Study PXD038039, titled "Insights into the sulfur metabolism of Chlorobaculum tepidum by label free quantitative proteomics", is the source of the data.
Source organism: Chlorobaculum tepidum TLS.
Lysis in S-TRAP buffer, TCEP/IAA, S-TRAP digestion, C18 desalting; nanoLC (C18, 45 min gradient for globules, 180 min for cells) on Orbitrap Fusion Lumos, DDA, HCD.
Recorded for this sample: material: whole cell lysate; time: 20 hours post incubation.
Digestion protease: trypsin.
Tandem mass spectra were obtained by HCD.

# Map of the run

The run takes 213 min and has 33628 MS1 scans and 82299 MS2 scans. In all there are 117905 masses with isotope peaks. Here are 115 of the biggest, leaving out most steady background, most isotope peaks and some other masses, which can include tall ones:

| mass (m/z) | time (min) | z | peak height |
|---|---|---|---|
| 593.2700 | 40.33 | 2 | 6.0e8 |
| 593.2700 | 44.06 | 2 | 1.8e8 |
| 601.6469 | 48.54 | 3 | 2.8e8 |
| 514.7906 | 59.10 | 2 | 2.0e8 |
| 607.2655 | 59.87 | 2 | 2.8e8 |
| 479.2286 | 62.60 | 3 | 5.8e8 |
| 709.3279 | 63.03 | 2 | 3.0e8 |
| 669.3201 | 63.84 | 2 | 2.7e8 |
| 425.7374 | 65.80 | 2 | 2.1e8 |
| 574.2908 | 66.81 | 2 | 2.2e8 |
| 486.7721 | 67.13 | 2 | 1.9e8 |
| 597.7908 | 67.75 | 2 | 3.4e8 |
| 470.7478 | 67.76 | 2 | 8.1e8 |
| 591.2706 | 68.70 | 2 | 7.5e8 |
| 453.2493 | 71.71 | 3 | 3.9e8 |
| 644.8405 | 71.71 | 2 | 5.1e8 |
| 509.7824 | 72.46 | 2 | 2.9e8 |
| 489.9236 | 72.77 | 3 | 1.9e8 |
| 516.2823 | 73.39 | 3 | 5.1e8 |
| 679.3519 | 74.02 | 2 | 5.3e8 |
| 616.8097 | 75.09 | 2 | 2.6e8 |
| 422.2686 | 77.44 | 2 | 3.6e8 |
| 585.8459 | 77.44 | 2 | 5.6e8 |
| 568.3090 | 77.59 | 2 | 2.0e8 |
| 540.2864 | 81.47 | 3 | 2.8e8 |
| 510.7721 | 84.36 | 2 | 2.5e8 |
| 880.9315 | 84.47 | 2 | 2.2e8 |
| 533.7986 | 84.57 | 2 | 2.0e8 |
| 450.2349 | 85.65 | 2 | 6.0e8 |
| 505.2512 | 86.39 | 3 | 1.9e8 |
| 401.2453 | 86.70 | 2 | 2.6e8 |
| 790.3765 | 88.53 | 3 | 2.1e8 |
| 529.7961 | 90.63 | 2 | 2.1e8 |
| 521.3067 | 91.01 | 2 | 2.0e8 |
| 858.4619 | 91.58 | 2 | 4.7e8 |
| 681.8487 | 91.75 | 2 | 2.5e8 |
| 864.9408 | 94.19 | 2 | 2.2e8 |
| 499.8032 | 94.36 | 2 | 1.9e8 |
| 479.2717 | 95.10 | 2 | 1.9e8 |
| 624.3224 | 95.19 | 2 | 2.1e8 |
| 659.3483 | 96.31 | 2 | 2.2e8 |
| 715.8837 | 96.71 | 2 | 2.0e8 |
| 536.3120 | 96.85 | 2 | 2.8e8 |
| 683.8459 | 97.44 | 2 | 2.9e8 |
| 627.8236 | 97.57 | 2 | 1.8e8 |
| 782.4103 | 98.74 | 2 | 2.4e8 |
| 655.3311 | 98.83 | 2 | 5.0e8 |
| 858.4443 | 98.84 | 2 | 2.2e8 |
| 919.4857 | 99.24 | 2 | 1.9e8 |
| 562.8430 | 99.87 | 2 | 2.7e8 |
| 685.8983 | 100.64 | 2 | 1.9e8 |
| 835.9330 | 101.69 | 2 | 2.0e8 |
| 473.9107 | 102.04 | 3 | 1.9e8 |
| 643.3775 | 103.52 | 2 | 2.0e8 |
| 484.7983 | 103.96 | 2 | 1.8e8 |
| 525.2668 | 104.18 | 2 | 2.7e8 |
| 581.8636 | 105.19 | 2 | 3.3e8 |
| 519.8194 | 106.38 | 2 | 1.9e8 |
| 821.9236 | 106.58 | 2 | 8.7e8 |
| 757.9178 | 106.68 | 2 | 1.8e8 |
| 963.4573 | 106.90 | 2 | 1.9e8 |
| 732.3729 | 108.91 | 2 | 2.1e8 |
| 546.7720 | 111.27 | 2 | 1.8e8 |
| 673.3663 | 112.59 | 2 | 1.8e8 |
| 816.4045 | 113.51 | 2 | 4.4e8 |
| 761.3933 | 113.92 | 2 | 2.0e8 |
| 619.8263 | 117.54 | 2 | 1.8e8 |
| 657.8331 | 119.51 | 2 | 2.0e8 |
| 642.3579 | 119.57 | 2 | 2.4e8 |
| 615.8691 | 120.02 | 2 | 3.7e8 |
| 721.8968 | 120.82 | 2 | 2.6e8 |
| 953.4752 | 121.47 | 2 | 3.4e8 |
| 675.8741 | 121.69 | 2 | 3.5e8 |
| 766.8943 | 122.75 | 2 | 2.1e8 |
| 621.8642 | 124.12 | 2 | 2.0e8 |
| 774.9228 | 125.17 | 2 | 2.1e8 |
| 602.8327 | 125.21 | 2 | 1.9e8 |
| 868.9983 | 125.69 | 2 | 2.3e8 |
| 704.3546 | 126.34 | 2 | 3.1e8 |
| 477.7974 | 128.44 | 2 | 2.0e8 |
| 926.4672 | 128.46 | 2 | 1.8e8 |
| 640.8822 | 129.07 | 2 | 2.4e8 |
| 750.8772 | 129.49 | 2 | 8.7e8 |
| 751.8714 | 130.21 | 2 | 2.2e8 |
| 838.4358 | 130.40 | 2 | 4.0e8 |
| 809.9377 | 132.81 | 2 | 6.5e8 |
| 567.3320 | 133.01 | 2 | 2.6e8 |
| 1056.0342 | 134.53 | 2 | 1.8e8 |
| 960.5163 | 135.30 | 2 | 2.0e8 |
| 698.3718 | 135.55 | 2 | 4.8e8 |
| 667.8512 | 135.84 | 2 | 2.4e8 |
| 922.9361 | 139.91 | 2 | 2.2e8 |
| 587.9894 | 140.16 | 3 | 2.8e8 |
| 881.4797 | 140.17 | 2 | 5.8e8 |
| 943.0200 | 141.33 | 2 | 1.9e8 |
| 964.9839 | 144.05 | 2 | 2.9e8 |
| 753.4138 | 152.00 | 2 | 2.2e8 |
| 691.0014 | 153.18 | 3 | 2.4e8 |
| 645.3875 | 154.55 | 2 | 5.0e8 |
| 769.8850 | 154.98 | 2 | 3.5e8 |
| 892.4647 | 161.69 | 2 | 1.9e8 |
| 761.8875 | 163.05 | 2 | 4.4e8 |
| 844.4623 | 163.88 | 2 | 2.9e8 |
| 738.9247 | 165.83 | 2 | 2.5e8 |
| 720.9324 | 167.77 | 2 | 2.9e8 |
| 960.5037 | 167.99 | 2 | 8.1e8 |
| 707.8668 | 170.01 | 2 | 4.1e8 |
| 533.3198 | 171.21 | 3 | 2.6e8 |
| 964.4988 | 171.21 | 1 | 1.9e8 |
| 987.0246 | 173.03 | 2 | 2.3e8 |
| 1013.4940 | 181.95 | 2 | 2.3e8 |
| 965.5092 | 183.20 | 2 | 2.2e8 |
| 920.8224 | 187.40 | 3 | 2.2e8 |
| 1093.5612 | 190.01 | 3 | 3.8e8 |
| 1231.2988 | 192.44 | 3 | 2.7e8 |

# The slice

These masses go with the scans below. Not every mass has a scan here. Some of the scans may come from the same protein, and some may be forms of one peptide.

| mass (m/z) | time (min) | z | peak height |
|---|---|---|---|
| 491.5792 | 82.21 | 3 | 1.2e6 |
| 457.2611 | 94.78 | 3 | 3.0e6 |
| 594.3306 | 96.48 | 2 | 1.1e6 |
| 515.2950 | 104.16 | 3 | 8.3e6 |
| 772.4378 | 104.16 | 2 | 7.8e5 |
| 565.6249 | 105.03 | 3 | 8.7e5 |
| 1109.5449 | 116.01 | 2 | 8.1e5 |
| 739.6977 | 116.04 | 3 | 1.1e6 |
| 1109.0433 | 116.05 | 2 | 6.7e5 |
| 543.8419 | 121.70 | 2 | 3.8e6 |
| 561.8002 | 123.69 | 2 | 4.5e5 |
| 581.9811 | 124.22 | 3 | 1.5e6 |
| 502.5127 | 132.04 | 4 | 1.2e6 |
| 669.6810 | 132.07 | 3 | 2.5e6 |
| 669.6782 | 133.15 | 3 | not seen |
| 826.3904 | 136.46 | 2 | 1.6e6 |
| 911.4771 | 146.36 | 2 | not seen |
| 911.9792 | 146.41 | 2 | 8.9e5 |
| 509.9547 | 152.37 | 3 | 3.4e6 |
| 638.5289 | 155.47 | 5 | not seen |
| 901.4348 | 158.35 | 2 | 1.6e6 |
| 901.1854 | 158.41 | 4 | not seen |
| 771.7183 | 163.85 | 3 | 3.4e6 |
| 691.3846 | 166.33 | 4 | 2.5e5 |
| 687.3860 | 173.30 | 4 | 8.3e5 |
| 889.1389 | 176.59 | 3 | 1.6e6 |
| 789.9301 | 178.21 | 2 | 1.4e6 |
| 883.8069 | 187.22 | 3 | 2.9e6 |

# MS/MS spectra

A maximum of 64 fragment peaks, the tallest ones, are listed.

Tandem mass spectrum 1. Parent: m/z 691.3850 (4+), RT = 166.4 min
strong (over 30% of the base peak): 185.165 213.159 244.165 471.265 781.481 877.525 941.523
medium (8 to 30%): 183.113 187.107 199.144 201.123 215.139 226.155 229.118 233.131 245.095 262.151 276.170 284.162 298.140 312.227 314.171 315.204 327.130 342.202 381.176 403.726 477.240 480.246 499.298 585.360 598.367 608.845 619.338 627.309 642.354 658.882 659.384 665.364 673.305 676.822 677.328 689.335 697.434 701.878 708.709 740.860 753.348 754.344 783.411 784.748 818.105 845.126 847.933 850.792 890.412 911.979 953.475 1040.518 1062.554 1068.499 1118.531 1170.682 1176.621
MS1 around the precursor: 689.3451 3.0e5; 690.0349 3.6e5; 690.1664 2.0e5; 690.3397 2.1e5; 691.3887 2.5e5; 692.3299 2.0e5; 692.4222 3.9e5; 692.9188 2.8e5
Peptide matches: {"LVVVDISTIKEYADFKPM[Oxidation]VVINPR": "high"}
Source protein: Peptide deformylase (def, Q8KCG7)
Annotated peaks:
mz,ion
499.298,y(4)
598.367,y(5)
697.434,y(6)
941.523,y(8)
471.265,y(8)^2
608.845,y(10)^2
701.878,y(12)^2
783.411,y(13)^2
847.933,y(14)^2
911.979,y(15)^2
1062.554,y(18)^2
708.709,y(18)^3
1176.621,y(20)^2
784.748,y(20)^3
850.792,y(22)^3
213.159,b(2)
312.227,b(3)
877.525,y(8)-CH4SO
185.165,a(2)
183.113,IS-H2O internal
199.144,VV internal
201.123,IS internal
215.139,TI internal
226.155,KP internal
229.118,DI internal
245.095,PM[Oxidation] internal
276.170,FK internal
314.171,VVD internal
Further peaks fit a co-eluting peptide: LVEFLPVPVIEK, charge 2, m/z 691.92; its peaks: b(3) 342.202, y(5) 585.360, y(7) 781.481, y(10) 1170.682

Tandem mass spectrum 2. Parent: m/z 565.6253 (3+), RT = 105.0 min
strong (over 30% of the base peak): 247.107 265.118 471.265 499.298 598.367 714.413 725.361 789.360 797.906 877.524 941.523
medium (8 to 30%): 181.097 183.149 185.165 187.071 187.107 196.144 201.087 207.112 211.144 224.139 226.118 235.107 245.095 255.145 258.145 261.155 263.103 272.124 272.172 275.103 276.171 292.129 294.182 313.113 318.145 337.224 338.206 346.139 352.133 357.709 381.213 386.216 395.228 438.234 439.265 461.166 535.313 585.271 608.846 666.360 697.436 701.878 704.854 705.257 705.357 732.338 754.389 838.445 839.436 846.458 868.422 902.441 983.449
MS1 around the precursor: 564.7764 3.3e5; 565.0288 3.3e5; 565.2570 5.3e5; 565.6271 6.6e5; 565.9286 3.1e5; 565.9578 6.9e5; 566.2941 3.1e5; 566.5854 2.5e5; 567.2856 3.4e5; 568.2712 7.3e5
Against scan 1, the neutral mass is about 1067.66 Da lighter. The peaks in common include scan 1's y(4), y(5), y(6), y(8), y(8)^2, y(10)^2 and y(12)^2.
Peptide matches: {"EYADFKPM[Oxidation]VVINPR": "high"}
Source protein: Peptide deformylase (def, Q8KCG7)
Annotated peaks:
mz,ion
272.172,y(2)
386.216,y(3)
499.298,y(4)
598.367,y(5)
697.436,y(6)
941.523,y(8)
471.265,y(8)^2
535.313,y(9)^2
608.846,y(10)^2
666.360,y(11)^2
701.878,y(12)^2
255.145,y(2)-NH3
877.524,y(8)-CH4SO
439.265,y(8)-CH4SO^2
275.103,b(2)-H2O
346.139,b(3)-H2O
461.166,b(4)-H2O
265.118,a(2)

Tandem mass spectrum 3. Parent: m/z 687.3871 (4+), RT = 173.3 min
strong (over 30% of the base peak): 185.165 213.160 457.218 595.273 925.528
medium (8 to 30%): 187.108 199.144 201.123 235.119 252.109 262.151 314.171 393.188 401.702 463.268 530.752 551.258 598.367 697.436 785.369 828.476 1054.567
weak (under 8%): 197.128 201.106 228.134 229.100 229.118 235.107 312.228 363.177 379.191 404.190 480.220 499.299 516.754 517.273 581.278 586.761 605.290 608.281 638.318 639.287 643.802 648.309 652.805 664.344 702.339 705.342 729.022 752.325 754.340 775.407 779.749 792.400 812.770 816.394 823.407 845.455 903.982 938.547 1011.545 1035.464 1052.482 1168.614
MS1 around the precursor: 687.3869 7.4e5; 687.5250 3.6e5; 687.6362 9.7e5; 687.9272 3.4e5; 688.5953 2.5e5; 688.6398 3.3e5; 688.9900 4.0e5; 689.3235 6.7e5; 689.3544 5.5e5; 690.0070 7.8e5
Compared with scan 1, the neutral mass is about 15.99 Da lighter. The peaks in common include that scan's b(2), b(3), y(4), y(5) and y(6). Moved by the same mass, divided by the ion's charge: that scan's y(8) to 925.528, y(8)^2 to 463.268, y(13)^2 to 775.407, y(15)^2 to 903.982, y(18)^2 to 1054.567.
Peptide matches: {"LVVVDISTIKEYADFKPMVVINPR": "fairly high"}
Source protein: Peptide deformylase (def, Q8KCG7)
Annotated peaks:
mz,ion
499.299,y(4)
598.367,y(5)
697.436,y(6)
828.476,y(7)
925.528,y(8)
463.268,y(8)^2
775.407,y(13)^2
517.273,y(13)^3
903.982,y(15)^2
1054.567,y(18)^2
1168.614,y(20)^2
845.455,y(22)^3
213.160,b(2)
312.228,b(3)
185.165,a(2)
199.144,VV internal
201.106,PM-CO internal
201.123,IS internal
228.134,IN internal
229.100,PM internal
229.118,DI internal
235.107,YA internal
314.171,VVD internal
Further peaks fit a co-eluting peptide: IEHHQQFDPTAVLDVNLQFLGGDR, charge 4, m/z 688.10; its peaks: y(4) 404.190, y(6) 664.344, y(7) 792.400, b(8) 1035.464

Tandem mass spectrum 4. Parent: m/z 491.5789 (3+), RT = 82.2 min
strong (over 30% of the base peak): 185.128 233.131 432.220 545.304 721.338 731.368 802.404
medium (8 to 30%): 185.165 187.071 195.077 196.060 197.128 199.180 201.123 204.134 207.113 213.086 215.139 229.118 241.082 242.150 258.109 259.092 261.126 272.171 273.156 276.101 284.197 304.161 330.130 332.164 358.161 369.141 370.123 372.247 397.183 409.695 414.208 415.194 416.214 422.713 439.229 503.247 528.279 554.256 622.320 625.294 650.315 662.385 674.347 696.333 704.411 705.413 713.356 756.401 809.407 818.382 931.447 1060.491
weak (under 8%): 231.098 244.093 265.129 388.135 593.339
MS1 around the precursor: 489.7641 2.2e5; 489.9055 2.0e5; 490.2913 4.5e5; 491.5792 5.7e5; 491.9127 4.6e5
Peptide matches: {"ALVEEEAGELQER": "high"}
Source protein: Peptide chain release factor 1 (prfA, Q8KG45)
Annotated peaks:
mz,ion
304.161,y(2)
432.220,y(3)
545.304,y(4)
273.156,y(4)^2
674.347,y(5)
731.368,y(6)
802.404,y(7)
931.447,y(8)
1060.491,y(9)
397.183,y(10)^3
185.128,b(2)
284.197,b(3)
414.208,y(3)-H2O
415.194,y(3)-NH3
528.279,y(4)-NH3
713.356,y(6)-H2O
258.109,EAG internal
330.130,EEA internal
358.161,VEE internal
370.123,EEE-H2O internal
388.135,EEE internal

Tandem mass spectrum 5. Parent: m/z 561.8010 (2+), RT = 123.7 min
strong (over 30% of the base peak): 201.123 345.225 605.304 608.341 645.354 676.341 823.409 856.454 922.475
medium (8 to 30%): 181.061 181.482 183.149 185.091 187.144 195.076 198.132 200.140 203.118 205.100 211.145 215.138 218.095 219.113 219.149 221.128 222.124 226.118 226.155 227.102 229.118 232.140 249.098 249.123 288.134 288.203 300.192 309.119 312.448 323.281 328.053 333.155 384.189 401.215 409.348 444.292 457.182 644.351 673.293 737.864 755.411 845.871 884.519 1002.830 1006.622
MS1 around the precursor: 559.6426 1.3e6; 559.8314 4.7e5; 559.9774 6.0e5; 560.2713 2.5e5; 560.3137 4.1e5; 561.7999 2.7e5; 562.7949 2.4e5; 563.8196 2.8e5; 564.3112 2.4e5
Peptide matches: {"SIVFAGFPER": "high"}
Source protein: DUF4905 domain-containing protein (CT1636, Q8KBZ4)
Annotated peaks:
mz,ion
401.215,y(3)
605.304,y(5)
676.341,y(6)
823.409,y(7)
922.475,y(8)
201.123,b(2)
300.192,b(3)
384.189,y(3)-NH3

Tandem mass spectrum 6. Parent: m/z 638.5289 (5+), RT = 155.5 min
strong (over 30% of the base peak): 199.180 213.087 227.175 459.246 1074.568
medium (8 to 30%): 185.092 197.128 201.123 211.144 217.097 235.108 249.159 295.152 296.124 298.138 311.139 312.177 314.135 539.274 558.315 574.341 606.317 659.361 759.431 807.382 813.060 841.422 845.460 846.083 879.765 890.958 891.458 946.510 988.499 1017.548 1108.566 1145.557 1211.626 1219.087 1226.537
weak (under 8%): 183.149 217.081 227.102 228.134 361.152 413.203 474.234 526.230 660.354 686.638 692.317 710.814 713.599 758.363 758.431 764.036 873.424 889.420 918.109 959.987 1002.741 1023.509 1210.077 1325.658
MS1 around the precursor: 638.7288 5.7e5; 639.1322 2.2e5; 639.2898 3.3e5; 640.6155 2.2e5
Peptide matches: {"ILLPDTVFDEAGHVENINHGATSVTVFHR": "high"}
Source protein: DUF4905 domain-containing protein (CT1636, Q8KBZ4)
Annotated peaks:
mz,ion
312.177,y(2)
459.246,y(3)
558.315,y(4)
659.361,y(5)
758.431,y(6)
845.460,y(7)
946.510,y(8)
1017.548,y(9)
1074.568,y(10)
1211.626,y(11)
606.317,y(11)^2
1325.658,y(12)
841.422,y(15)^2
890.958,y(16)^2
1023.509,y(19)^2
1145.557,y(21)^2
764.036,y(21)^3
1219.087,y(22)^2
813.060,y(22)^3
846.083,y(23)^3
879.765,y(24)^3
918.109,y(25)^3
227.175,b(2)
295.152,y(2)-NH3
1210.077,y(22)-H2O^2
199.180,a(2)
183.149,LP-CO internal
185.092,PD-CO internal
201.123,TV internal
211.144,LP internal
213.087,PD internal
217.081,DT internal
228.134,NI internal
296.124,PDT-H2O internal
314.135,PDT internal
413.203,PDTV internal
891.458,y(16)^2 13C

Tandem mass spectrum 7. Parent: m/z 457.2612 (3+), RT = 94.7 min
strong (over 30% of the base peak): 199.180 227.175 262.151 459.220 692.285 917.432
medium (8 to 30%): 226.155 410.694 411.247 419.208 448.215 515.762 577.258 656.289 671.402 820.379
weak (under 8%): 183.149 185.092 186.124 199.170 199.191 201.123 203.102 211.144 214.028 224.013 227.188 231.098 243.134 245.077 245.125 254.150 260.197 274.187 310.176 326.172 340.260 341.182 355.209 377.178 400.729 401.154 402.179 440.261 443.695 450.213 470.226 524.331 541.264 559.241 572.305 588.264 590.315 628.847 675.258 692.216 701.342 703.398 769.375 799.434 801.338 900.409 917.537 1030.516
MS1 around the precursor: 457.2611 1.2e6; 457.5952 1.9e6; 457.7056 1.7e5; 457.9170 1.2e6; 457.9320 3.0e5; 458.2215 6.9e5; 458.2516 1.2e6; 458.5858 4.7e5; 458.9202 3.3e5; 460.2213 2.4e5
Peptide matches: {"ILLLPKDEADSR": "high"}
Source protein: Peptide chain release factor 1 (prfA, Q8KG45)
Annotated peaks:
mz,ion
262.151,y(2)
377.178,y(3)
448.215,y(4)
577.258,y(5)
692.285,y(6)
820.379,y(7)
410.694,y(7)^2
917.432,y(8)
459.220,y(8)^2
1030.516,y(9)
515.762,y(9)^2
572.305,y(10)^2
628.847,y(11)^2
227.175,b(2)
340.260,b(3)
245.125,y(2)-NH3
675.258,y(6)-NH3
402.179,y(7)-NH3^2
900.409,y(8)-NH3
450.213,y(8)-H2O^2
199.180,a(2)
183.149,LP-CO internal
211.144,LP internal
226.155,PK internal
245.077,DE internal
341.182,PKD internal
470.226,PKDE internal
541.264,PKDEA internal
656.289,PKDEAD internal
Further peaks fit a co-eluting peptide: TGKDEGIFLHVR, charge 3, m/z 457.92; its peaks: y(2) 274.187, y(3) 411.247, y(4) 524.331, b(6) 588.264, y(5) 671.402, b(7) 701.342

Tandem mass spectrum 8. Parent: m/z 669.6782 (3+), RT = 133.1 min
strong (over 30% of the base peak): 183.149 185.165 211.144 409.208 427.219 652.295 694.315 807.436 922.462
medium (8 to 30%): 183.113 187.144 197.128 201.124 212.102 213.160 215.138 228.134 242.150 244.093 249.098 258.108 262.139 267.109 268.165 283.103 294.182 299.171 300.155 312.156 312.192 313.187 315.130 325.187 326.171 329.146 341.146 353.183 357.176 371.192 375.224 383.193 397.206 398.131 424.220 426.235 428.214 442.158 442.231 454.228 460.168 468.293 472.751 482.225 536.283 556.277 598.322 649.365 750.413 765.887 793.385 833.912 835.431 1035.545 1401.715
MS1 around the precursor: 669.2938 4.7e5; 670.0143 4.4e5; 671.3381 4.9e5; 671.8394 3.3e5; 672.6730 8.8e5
Peptide matches: {"VLQHEIDHLDGTLFVDR": "high"}
Source protein: Peptide deformylase (def, Q8KCG7)
Annotated peaks:
mz,ion
536.283,y(4)
649.365,y(5)
325.187,y(5)^2
750.413,y(6)
807.436,y(7)
922.462,y(8)
1035.545,y(9)
833.912,y(14)^2
556.277,y(14)^3
213.160,b(2)
835.431,b(7)
185.165,a(2)

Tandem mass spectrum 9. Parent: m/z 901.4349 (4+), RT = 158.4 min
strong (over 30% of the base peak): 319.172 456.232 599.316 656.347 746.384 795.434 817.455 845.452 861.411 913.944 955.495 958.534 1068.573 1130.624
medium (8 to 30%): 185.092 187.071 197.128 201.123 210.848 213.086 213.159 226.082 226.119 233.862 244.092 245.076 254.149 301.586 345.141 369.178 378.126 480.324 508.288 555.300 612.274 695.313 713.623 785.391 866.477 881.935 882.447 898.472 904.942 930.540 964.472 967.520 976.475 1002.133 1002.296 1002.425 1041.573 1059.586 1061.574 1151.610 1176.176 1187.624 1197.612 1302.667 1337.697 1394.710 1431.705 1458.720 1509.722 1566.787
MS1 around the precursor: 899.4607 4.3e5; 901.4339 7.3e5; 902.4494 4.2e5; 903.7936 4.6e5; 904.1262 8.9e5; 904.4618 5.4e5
Peptide matches: {"VLRDDFVLTAGDENETPVGDGWM[Oxidation]IGLETVHGSR picked at isotope +1": "medium", "VLRDDFVLTAGDENETPVGDGW[Oxidation]MIGLETVHGSR picked at isotope +1": "very low", "VLRDDFVLTAGDEN[Deamidated]ETPVGDGWM[Oxidation]IGLETVHGSR": "very low"}
Source protein: DUF4905 domain-containing protein (CT1636, Q8KBZ4)
Annotated peaks (top candidate):
mz,ion
319.172,y(3)
456.232,y(4)
555.300,y(5)
656.347,y(6)
785.391,y(7)
898.472,y(8)
955.495,y(9)
1068.573,y(10)
1458.720,y(13)
913.944,y(17)^2
964.472,y(18)^2
213.159,b(2)
599.316,b(5)
746.384,b(6)
845.452,b(7)
958.534,b(8)
1059.586,b(9)
1130.624,b(10)
1302.667,b(12)
1431.705,b(13)
1151.610,y(11)-CH4SO
1197.612,y(11)-H2O
1337.697,y(12)-CH4SO
1394.710,y(13)-CH4SO
904.942,y(17)-H2O^2
1041.573,b(9)-H2O
817.455,a(7)
930.540,a(8)
197.128,PV internal
201.123,TV internal
226.082,EN-H2O internal
244.092,EN internal
245.076,DE internal
254.149,PVG internal
345.141,NET internal
369.178,PVGD internal
378.126,DDF internal
612.274,PVGDGW internal

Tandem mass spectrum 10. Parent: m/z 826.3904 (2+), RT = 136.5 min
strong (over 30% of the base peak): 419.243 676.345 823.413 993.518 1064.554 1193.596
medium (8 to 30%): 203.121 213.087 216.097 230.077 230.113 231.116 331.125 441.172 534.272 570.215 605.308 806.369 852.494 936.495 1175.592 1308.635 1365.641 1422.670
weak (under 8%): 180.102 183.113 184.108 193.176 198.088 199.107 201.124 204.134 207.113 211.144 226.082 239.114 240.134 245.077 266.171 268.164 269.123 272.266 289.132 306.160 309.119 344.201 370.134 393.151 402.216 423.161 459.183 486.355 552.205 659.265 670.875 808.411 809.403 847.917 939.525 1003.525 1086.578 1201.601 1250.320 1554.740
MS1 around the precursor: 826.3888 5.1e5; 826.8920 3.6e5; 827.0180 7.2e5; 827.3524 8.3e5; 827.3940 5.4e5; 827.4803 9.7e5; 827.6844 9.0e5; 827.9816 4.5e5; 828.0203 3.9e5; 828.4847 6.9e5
Peptide matches: {"AGTGGDEAGLFAADLMR": "high"}
Source protein: Peptide chain release factor 1 (prfA, Q8KG45)
Annotated peaks:
mz,ion
306.160,y(2)
419.243,y(3)
534.272,y(4)
605.308,y(5)
676.345,y(6)
823.413,y(7)
936.495,y(8)
993.518,y(9)
1064.554,y(10)
1193.596,y(11)
1308.635,y(12)
1365.641,y(13)
1422.670,y(14)
230.113,b(3)
459.183,b(6)
659.265,b(8)
289.132,y(2)-NH3
402.216,y(3)-NH3
1175.592,y(11)-H2O
269.123,b(4)-H2O
441.172,b(6)-H2O
570.215,b(7)-H2O
198.088,GTG-H2O internal
216.097,GTG internal
230.077,GGD internal
245.077,DE internal
331.125,TGGD internal

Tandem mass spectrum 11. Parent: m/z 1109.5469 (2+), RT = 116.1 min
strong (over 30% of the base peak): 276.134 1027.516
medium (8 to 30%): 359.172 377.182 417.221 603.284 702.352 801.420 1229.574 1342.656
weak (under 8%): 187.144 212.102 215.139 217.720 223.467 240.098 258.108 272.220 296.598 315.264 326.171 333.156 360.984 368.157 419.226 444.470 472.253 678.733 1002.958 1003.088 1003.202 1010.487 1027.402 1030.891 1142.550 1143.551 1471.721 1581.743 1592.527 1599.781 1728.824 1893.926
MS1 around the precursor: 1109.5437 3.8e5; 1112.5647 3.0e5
Peptide matches: {"FQTIEQQLSDPEVVADQNR picked at isotope +1": "fairly high", "FQTIEQQ[Deamidated]LSDPEVVADQNR": "very low"}
The extra dalton could be deamidation or an isotope peak.
Source protein: Peptide chain release factor 1 (prfA, Q8KG45)
Annotated peaks (top candidate):
mz,ion
417.221,y(3)
603.284,y(5)
702.352,y(6)
801.420,y(7)
1027.516,y(9)
1142.550,y(10)
1229.574,y(11)
1342.656,y(12)
276.134,b(2)
377.182,b(3)
1010.487,y(9)-NH3
1581.743,y(14)-NH3
359.172,b(3)-H2O
472.253,b(4)-H2O
187.144,TI-CO internal
215.139,TI internal
240.098,EQ-H2O internal
258.108,EQ internal
326.171,PEV internal
1143.551,y(10) 13C

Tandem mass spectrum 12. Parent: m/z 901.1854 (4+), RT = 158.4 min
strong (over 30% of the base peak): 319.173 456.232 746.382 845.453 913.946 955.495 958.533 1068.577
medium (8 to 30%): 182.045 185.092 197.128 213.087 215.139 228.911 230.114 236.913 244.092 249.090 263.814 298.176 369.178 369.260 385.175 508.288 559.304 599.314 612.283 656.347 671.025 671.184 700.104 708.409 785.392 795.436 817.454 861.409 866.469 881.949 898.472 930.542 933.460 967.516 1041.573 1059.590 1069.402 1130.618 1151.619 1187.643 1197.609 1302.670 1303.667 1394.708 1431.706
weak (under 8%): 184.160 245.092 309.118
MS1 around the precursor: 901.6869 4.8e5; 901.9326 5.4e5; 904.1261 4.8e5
Peptide matches: {"VLRDDFVLTAGDENETPVGDGWM[Oxidation]IGLETVHGSR": "high"}
Source protein: DUF4905 domain-containing protein (CT1636, Q8KBZ4)
Annotated peaks:
mz,ion
319.173,y(3)
456.232,y(4)
656.347,y(6)
785.392,y(7)
898.472,y(8)
955.495,y(9)
1068.577,y(10)
913.946,y(17)^2
369.260,b(3)
599.314,b(5)
746.382,b(6)
845.453,b(7)
958.533,b(8)
1059.590,b(9)
1130.618,b(10)
1187.643,b(11)
1302.670,b(12)
1431.706,b(13)
1151.619,y(11)-CH4SO
1197.609,y(11)-H2O
1394.708,y(13)-CH4SO
881.949,y(17)-CH4SO^2
1041.573,b(9)-H2O
817.454,a(7)
930.542,a(8)
197.128,PV internal
215.139,LT internal
230.114,TAG internal
244.092,EN internal
298.176,TPV internal
369.178,PVGD internal
1303.667,b(12) 13C

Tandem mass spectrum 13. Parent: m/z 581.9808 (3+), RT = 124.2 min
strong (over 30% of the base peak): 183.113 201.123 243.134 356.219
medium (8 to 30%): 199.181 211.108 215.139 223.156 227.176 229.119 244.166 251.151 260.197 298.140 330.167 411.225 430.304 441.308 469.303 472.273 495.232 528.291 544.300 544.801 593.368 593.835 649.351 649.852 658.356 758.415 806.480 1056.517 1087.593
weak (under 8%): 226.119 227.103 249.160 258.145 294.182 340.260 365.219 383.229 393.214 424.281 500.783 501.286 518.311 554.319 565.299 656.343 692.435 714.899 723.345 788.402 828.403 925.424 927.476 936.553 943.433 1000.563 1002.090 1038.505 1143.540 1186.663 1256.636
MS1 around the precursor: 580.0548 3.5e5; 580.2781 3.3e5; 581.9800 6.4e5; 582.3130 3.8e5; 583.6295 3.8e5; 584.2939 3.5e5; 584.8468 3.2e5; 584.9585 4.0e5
Peptide matches: {"EVSLEVSGHNVYGILK": "high"}
Source protein: Peptide chain release factor 1 (prfA, Q8KG45)
Annotated peaks:
mz,ion
260.197,y(2)
430.304,y(4)
593.368,y(5)
692.435,y(6)
806.480,y(7)
472.273,y(8)^2
1000.563,y(9)
500.783,y(9)^2
1087.593,y(10)
544.300,y(10)^2
1186.663,y(11)
593.835,y(11)^2
658.356,y(12)^2
714.899,y(13)^2
758.415,y(14)^2
229.119,b(2)
649.351,y(12)-H2O^2
211.108,b(2)-H2O
298.140,b(3)-H2O
411.225,b(4)-H2O
201.123,a(2)
199.181,IL-CO internal
215.139,LE-CO internal
227.176,IL internal
243.134,LE internal
330.167,SLE internal
544.801,y(10)^2 13C
649.852,y(12)-H2O^2 13C

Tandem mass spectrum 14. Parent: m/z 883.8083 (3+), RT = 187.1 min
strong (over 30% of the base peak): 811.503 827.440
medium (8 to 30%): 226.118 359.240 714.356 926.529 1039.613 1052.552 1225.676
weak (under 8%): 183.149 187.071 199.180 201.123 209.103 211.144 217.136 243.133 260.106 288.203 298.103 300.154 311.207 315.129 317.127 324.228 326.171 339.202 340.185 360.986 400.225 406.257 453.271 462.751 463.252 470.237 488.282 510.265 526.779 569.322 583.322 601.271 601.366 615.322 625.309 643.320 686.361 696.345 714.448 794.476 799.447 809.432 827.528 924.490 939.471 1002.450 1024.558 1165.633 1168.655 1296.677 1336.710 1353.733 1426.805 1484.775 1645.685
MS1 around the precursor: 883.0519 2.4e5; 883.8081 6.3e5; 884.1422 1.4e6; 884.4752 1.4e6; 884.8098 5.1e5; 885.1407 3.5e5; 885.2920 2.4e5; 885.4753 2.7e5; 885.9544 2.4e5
Peptide matches: {"IGFTSHALPQIMQGELDPLIEALR": "high"}
Source protein: Peptide chain release factor 1 (prfA, Q8KG45)
Annotated peaks:
mz,ion
288.203,y(2)
359.240,y(3)
488.282,y(4)
601.366,y(5)
714.448,y(6)
811.503,y(7)
406.257,y(7)^2
926.529,y(8)
1039.613,y(9)
1168.655,y(10)
1225.676,y(11)
1353.733,y(12)
1484.775,y(13)
643.320,b(6)
714.356,b(7)
827.440,b(8)
924.490,b(9)
462.751,b(9)^2
1052.552,b(10)
526.779,b(10)^2
1165.633,b(11)
583.322,b(11)^2
1296.677,b(12)
794.476,y(7)-NH3
1336.710,y(12)-NH3
625.309,b(6)-H2O
696.345,b(7)-H2O
809.432,b(8)-H2O
615.322,a(6)
686.361,a(7)
799.447,a(8)
1024.558,a(10)
183.149,LP-CO internal
187.071,GE internal
209.103,HA internal
211.144,LP internal
226.118,PQ internal
243.133,EL internal
260.106,MQ internal
300.154,GEL internal
315.129,QGE internal
317.127,MQG internal
324.228,PLI internal
326.171,LDP internal
339.202,LPQ internal
453.271,PLIE internal
463.252,b(9)^2 13C

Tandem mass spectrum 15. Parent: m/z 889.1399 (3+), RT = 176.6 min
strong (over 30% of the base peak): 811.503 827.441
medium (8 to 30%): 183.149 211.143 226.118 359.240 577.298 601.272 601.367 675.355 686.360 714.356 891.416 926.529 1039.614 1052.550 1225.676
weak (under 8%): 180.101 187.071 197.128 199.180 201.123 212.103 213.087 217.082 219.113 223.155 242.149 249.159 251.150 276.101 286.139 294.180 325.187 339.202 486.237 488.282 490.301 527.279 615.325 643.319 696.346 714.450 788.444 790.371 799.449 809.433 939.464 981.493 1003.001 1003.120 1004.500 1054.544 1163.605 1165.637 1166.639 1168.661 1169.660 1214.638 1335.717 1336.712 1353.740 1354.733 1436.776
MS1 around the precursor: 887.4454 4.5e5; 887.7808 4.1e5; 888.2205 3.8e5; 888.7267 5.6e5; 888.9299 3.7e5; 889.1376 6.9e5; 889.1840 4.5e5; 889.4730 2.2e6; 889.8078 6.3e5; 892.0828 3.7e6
Against scan 14, the neutral mass is about 15.99 Da heavier. The peaks in common include that scan's y(5), y(6), y(7), y(8), y(9), y(10), y(11) and y(12).
Peptide matches: {"IGFTSHALPQIM[Oxidation]QGELDPLIEALR": "high"}
Source protein: Peptide chain release factor 1 (prfA, Q8KG45)
Annotated peaks:
mz,ion
359.240,y(3)
488.282,y(4)
601.367,y(5)
714.450,y(6)
811.503,y(7)
926.529,y(8)
1039.614,y(9)
1168.661,y(10)
1225.676,y(11)
1353.740,y(12)
643.319,b(6)
714.356,b(7)
827.441,b(8)
1052.550,b(10)
1165.637,b(11)
1335.717,y(12)-H2O
1336.712,y(12)-NH3
1436.776,y(13)-CH4SO
696.346,b(7)-H2O
809.433,b(8)-H2O
615.325,a(6)
686.360,a(7)
799.449,a(8)
183.149,LP-CO internal
187.071,GE internal
211.143,LP internal
213.087,DP internal
226.118,PQ internal
242.149,QI internal
276.101,M[Oxidation]Q internal
339.202,LPQ internal
486.237,PQIM[Oxidation] internal
1166.639,b(11) 13C
1169.660,y(10) 13C
1354.733,y(12) 13C

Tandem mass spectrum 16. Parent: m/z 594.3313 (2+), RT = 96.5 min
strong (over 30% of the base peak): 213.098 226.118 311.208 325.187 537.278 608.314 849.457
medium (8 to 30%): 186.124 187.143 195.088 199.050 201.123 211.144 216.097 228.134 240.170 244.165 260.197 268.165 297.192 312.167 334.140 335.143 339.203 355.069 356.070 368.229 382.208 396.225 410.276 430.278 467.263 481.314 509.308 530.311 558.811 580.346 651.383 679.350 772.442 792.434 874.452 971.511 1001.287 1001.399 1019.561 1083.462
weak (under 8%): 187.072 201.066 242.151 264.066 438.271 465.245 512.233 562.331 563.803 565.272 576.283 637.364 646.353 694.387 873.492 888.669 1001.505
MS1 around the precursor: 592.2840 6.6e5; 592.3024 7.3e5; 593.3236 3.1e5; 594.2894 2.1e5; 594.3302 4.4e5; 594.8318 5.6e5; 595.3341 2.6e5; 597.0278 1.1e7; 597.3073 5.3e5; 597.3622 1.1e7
Peptide matches: {"APGIGLAAPQVGH": "high"}
Source protein: Peptide deformylase (def, Q8KCG7)
Annotated peaks:
mz,ion
213.098,y(2)
312.167,y(3)
537.278,y(5)
608.314,y(6)
679.350,y(7)
792.434,y(8)
849.457,y(9)
1019.561,y(11)
558.811,y(12)^2
226.118,b(3)
339.203,b(4)
396.225,b(5)
509.308,b(6)
580.346,b(7)
651.383,b(8)
195.088,y(2)-H2O
562.331,b(7)-H2O
311.208,a(4)
368.229,a(5)
481.314,a(6)
228.134,QV internal
242.151,GLA internal
268.165,PGI internal
325.187,PQV internal
382.208,PQVG internal
438.271,PGIGL internal

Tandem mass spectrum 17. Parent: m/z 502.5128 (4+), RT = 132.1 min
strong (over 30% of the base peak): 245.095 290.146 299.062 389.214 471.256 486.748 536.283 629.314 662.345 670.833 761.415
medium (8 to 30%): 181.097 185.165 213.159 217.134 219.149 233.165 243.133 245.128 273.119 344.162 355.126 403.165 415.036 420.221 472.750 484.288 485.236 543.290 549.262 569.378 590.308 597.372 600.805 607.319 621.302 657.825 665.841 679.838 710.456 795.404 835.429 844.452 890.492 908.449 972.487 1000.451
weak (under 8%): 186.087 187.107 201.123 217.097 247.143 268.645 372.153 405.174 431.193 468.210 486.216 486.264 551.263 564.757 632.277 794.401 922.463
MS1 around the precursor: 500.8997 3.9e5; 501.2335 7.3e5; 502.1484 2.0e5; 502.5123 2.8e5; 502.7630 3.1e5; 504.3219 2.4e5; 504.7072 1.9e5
The same neutral mass as scan 8, in a different charge state. The peaks in common include scan 8's b(2), b(7), y(4) and y(8).
Peptide matches: {"VLQHEIDHLDGTLFVDR": "high"}
Source protein: Peptide deformylase (def, Q8KCG7)
Annotated peaks:
mz,ion
290.146,y(2)
389.214,y(3)
536.283,y(4)
268.645,y(4)^2
922.463,y(8)
213.159,b(2)
607.319,b(5)
835.429,b(7)
972.487,b(8)
486.748,b(8)^2
543.290,b(9)^2
600.805,b(10)^2
629.314,b(11)^2
679.838,b(12)^2
273.119,y(2)-NH3
670.833,b(12)-H2O^2
908.449,b(16)-NH3^2
185.165,a(2)
219.149,FV-CO internal
243.133,EI internal
247.143,FV internal

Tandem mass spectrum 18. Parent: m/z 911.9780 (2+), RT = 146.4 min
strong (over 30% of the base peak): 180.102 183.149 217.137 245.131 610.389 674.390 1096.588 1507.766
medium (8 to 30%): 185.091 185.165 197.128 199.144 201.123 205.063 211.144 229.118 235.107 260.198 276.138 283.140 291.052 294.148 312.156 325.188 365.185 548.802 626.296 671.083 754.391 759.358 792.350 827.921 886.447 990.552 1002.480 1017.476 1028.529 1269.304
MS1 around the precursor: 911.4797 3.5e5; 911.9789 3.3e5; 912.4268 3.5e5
Peptide matches: {"MILPINTYSDPVLAM[Oxidation]K picked at isotope +1": "medium"}
Source protein: Peptide deformylase (def, Q8KCG7), if the peptide is right
Annotated peaks:
mz,ion
294.148,y(2)
365.185,y(3)
674.390,y(6)
245.131,b(2)
276.138,y(2)-H2O
610.389,y(6)-CH4SO
217.137,a(2)
312.156,DPV internal
325.188,PIN internal

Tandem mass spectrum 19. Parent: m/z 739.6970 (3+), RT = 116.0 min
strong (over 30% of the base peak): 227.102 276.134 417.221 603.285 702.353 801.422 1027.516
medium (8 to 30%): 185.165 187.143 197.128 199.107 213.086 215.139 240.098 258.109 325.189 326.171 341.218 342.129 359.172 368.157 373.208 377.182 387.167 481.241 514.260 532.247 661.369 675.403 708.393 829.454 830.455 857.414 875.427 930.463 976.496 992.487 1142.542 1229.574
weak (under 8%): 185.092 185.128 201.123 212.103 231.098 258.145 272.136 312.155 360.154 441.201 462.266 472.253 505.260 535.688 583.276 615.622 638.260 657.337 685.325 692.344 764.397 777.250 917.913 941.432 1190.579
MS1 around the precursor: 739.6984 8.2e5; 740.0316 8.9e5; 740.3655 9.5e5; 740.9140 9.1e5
Peptide matches: {"FQTIEQQLSDPEVVADQNR": "high"}
Source protein: Peptide chain release factor 1 (prfA, Q8KG45)
Annotated peaks:
mz,ion
417.221,y(3)
532.247,y(4)
603.285,y(5)
702.353,y(6)
801.422,y(7)
930.463,y(8)
1027.516,y(9)
514.260,y(9)^2
1142.542,y(10)
1229.574,y(11)
276.134,b(2)
377.182,b(3)
875.427,b(7)
1190.579,b(10)
272.136,y(2)-NH3
685.325,y(6)-NH3
505.260,y(9)-H2O^2
359.172,b(3)-H2O
360.154,b(3)-NH3
472.253,b(4)-H2O
857.414,b(7)-H2O
185.092,DP-CO internal
187.143,TI-CO internal
197.128,TI-H2O internal
199.107,PE-CO internal
201.123,LS internal
213.086,DP internal
215.139,TI internal
227.102,PE internal
240.098,EQ-H2O internal
258.109,EQ internal
326.171,PEV internal
342.129,DPE internal
441.201,DPEV internal

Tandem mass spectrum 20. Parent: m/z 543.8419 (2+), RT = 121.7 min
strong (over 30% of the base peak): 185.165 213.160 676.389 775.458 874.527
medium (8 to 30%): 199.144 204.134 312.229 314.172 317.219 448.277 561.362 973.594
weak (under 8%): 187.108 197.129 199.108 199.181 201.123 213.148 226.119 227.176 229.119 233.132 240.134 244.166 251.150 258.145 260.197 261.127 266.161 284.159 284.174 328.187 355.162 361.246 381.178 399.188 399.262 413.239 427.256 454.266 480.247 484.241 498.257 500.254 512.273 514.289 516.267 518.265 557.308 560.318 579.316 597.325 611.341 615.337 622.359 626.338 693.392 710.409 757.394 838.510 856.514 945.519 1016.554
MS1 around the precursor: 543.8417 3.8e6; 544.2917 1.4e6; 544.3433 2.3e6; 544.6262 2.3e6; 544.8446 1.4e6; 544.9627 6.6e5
Peptide matches: {"LVVVDISTIK": "high"}
Source protein: Peptide deformylase (def, Q8KCG7)
Annotated peaks:
mz,ion
260.197,y(2)
361.246,y(3)
448.277,y(4)
561.362,y(5)
676.389,y(6)
775.458,y(7)
874.527,y(8)
973.594,y(9)
213.160,b(2)
312.229,b(3)
856.514,y(8)-H2O
185.165,a(2)
199.144,VV internal
201.123,IS internal
229.119,DI internal
314.172,VVD internal
328.187,VDI internal
413.239,VVVD internal
427.256,VVDI internal
Further peaks fit a co-eluting peptide: M[Oxidation]LGVTPAAVSQYLHK, charge 3, m/z 544.29; its peaks: b(2) 261.127, y(2) 284.174, b(5) 518.265, y(4) 560.318, b(8) 757.394, y(8) 945.519, y(9) 1016.554

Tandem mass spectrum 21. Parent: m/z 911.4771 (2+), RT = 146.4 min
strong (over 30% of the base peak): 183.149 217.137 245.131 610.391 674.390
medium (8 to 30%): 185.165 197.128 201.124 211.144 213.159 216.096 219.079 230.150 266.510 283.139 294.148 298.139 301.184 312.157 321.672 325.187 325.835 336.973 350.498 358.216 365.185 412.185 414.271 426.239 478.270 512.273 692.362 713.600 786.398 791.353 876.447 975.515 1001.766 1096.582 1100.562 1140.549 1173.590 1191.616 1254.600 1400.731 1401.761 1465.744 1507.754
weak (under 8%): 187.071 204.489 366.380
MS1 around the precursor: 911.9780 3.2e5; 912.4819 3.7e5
Peptide matches: {"MILPINTYSDPVLAM[Oxidation]K": "high"}
Source protein: Peptide deformylase (def, Q8KCG7)
Annotated peaks:
mz,ion
294.148,y(2)
365.185,y(3)
478.270,y(4)
674.390,y(6)
876.447,y(8)
1140.549,y(10)
1254.600,y(11)
245.131,b(2)
358.216,b(3)
230.150,y(2)-CH4SO
301.184,y(3)-CH4SO
414.271,y(4)-CH4SO
610.391,y(6)-CH4SO
975.515,y(9)-CH4SO
1400.731,y(13)-CH4SO
217.137,a(2)
312.157,DPV internal
325.187,PIN internal

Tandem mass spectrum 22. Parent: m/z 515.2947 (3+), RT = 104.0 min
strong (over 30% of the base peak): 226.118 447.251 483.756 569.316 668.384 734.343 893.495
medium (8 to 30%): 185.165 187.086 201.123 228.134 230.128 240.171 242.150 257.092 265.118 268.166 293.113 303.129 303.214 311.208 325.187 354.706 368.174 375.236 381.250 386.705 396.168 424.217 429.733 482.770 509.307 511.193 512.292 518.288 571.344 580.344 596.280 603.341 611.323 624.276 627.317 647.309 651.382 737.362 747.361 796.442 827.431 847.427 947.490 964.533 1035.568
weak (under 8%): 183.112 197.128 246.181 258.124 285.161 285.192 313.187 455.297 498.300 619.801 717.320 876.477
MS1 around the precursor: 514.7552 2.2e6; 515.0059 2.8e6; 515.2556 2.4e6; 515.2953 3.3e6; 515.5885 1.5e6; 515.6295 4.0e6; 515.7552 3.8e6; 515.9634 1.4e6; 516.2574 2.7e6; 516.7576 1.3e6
Relative to scan 16, this peptide measures about 356.21 Da heavier. Shared peaks include that scan's b(3), b(6), b(7) and b(8). Shifted by that mass: that scan's y(2) to 569.316 (y(5) here), y(3) to 668.384 (y(6) here), y(5) to 893.495 (y(8) here), y(6) to 964.533 (y(9) here), y(7) to 1035.568 (y(10) here).
Peptide matches: {"APGIGLAAPQVGHSLR": "high"}
Source protein: Peptide deformylase (def, Q8KCG7)
Annotated peaks:
mz,ion
375.236,y(3)
512.292,y(4)
569.316,y(5)
285.161,y(5)^2
668.384,y(6)
796.442,y(7)
893.495,y(8)
447.251,y(8)^2
964.533,y(9)
482.770,y(9)^2
1035.568,y(10)
518.288,y(10)^2
603.341,y(12)^2
226.118,b(3)
509.307,b(6)
580.344,b(7)
651.382,b(8)
183.112,SL-H2O internal
201.123,SL internal
228.134,QV internal
242.150,GLA internal
268.166,PGI internal
313.187,GLAA internal
325.187,PQV internal

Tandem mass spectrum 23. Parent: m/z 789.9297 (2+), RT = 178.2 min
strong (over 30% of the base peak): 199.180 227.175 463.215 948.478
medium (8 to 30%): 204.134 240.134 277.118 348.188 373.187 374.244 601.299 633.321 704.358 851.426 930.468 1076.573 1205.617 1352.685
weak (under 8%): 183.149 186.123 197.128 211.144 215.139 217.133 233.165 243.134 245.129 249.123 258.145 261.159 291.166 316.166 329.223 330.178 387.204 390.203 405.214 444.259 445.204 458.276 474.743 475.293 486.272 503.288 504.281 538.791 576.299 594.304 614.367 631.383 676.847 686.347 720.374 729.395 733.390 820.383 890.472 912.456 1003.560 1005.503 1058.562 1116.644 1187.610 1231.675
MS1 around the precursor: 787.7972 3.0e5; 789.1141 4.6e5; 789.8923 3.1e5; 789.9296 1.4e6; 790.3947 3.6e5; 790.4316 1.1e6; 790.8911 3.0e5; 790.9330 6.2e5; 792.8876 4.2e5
Peptide matches: {"KEDLLIDTFRSGGK": "very low"}
Source protein: Peptide chain release factor 1 (prfA, Q8KG45), if the peptide is right
Annotated peaks:
mz,ion
204.134,y(2)
261.159,y(3)
348.188,y(4)
504.281,y(5)
258.145,b(2)
1231.675,b(10)
186.123,y(2)-H2O
330.178,y(4)-H2O
486.272,y(5)-H2O
1076.573,y(10)-NH3
538.791,y(10)-NH3^2
240.134,b(2)-H2O

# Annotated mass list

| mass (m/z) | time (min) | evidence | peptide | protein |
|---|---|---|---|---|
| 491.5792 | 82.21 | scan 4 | ALVEEEAGELQER | prfA |
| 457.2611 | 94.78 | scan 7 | ILLLPKDEADSR | prfA |
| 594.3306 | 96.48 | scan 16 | APGIGLAAPQVGH | def |
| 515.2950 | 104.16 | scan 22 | APGIGLAAPQVGHSLR | def |
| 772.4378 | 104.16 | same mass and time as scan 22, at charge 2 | APGIGLAAPQVGHSLR | def |
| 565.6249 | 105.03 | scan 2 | EYADFKPM[Oxidation]VVINPR | def |
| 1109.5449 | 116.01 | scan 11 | FQTIEQQLSDPEVVADQNR picked at isotope +1 | prfA |
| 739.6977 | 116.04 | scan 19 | FQTIEQQLSDPEVVADQNR | prfA |
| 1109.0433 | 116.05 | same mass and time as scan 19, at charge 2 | FQTIEQQLSDPEVVADQNR | prfA |
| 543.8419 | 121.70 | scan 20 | LVVVDISTIK | def |
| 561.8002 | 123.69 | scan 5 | SIVFAGFPER | DUF4905 domain-containing protein (Q8KBZ4) |
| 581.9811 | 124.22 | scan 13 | EVSLEVSGHNVYGILK | prfA |
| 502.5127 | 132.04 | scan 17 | VLQHEIDHLDGTLFVDR | def |
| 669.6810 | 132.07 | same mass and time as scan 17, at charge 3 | VLQHEIDHLDGTLFVDR | def |
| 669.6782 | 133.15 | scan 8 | VLQHEIDHLDGTLFVDR | def |
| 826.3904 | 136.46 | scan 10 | AGTGGDEAGLFAADLMR | prfA |
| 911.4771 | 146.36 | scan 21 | MILPINTYSDPVLAM[Oxidation]K | def |
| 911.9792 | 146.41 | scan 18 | MILPINTYSDPVLAM[Oxidation]K picked at isotope +1 (uncertain) | def, if the peptide is right |
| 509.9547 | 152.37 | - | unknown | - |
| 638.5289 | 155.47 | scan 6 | ILLPDTVFDEAGHVENINHGATSVTVFHR | DUF4905 domain-containing protein (Q8KBZ4) |
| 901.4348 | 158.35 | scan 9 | VLRDDFVLTAGDENETPVGDGWM[Oxidation]IGLETVHGSR picked at isotope +1 (modification uncertain) | DUF4905 domain-containing protein (Q8KBZ4) |
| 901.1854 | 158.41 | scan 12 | VLRDDFVLTAGDENETPVGDGWM[Oxidation]IGLETVHGSR | DUF4905 domain-containing protein (Q8KBZ4) |
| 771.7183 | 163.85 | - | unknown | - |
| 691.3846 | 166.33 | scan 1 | LVVVDISTIKEYADFKPM[Oxidation]VVINPR | def |
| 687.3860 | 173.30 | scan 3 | LVVVDISTIKEYADFKPMVVINPR | def |
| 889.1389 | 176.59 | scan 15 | IGFTSHALPQIM[Oxidation]QGELDPLIEALR | prfA |
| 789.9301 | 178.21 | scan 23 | KEDLLIDTFRSGGK (only a guess) | prfA, if the peptide is right |
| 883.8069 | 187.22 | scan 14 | IGFTSHALPQIMQGELDPLIEALR | prfA |

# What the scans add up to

- Scans 1, 2, 3, 8, 16, 17, 20, 21 and 22: 7 peptides of Peptide deformylase (def, Q8KCG7). These scans cover residues 1-16, 41-80 and 133-149 of its 187 residues. Scan 18 may belong here too.
- Scans 4, 7, 10, 11, 13, 14, 15 and 19: 6 peptides of Peptide chain release factor 1 (prfA, Q8KG45). These scans cover residues 12-30, 75-87, 97-108, 116-132, 161-176 and 321-344 of its 357 residues. Scan 23 may belong here too.
- Scans 5, 6, 9 and 12: 3 peptides of DUF4905 domain-containing protein (CT1636, Q8KBZ4). These scans cover residues 63-95, 143-152 and 191-219 of its 282 residues.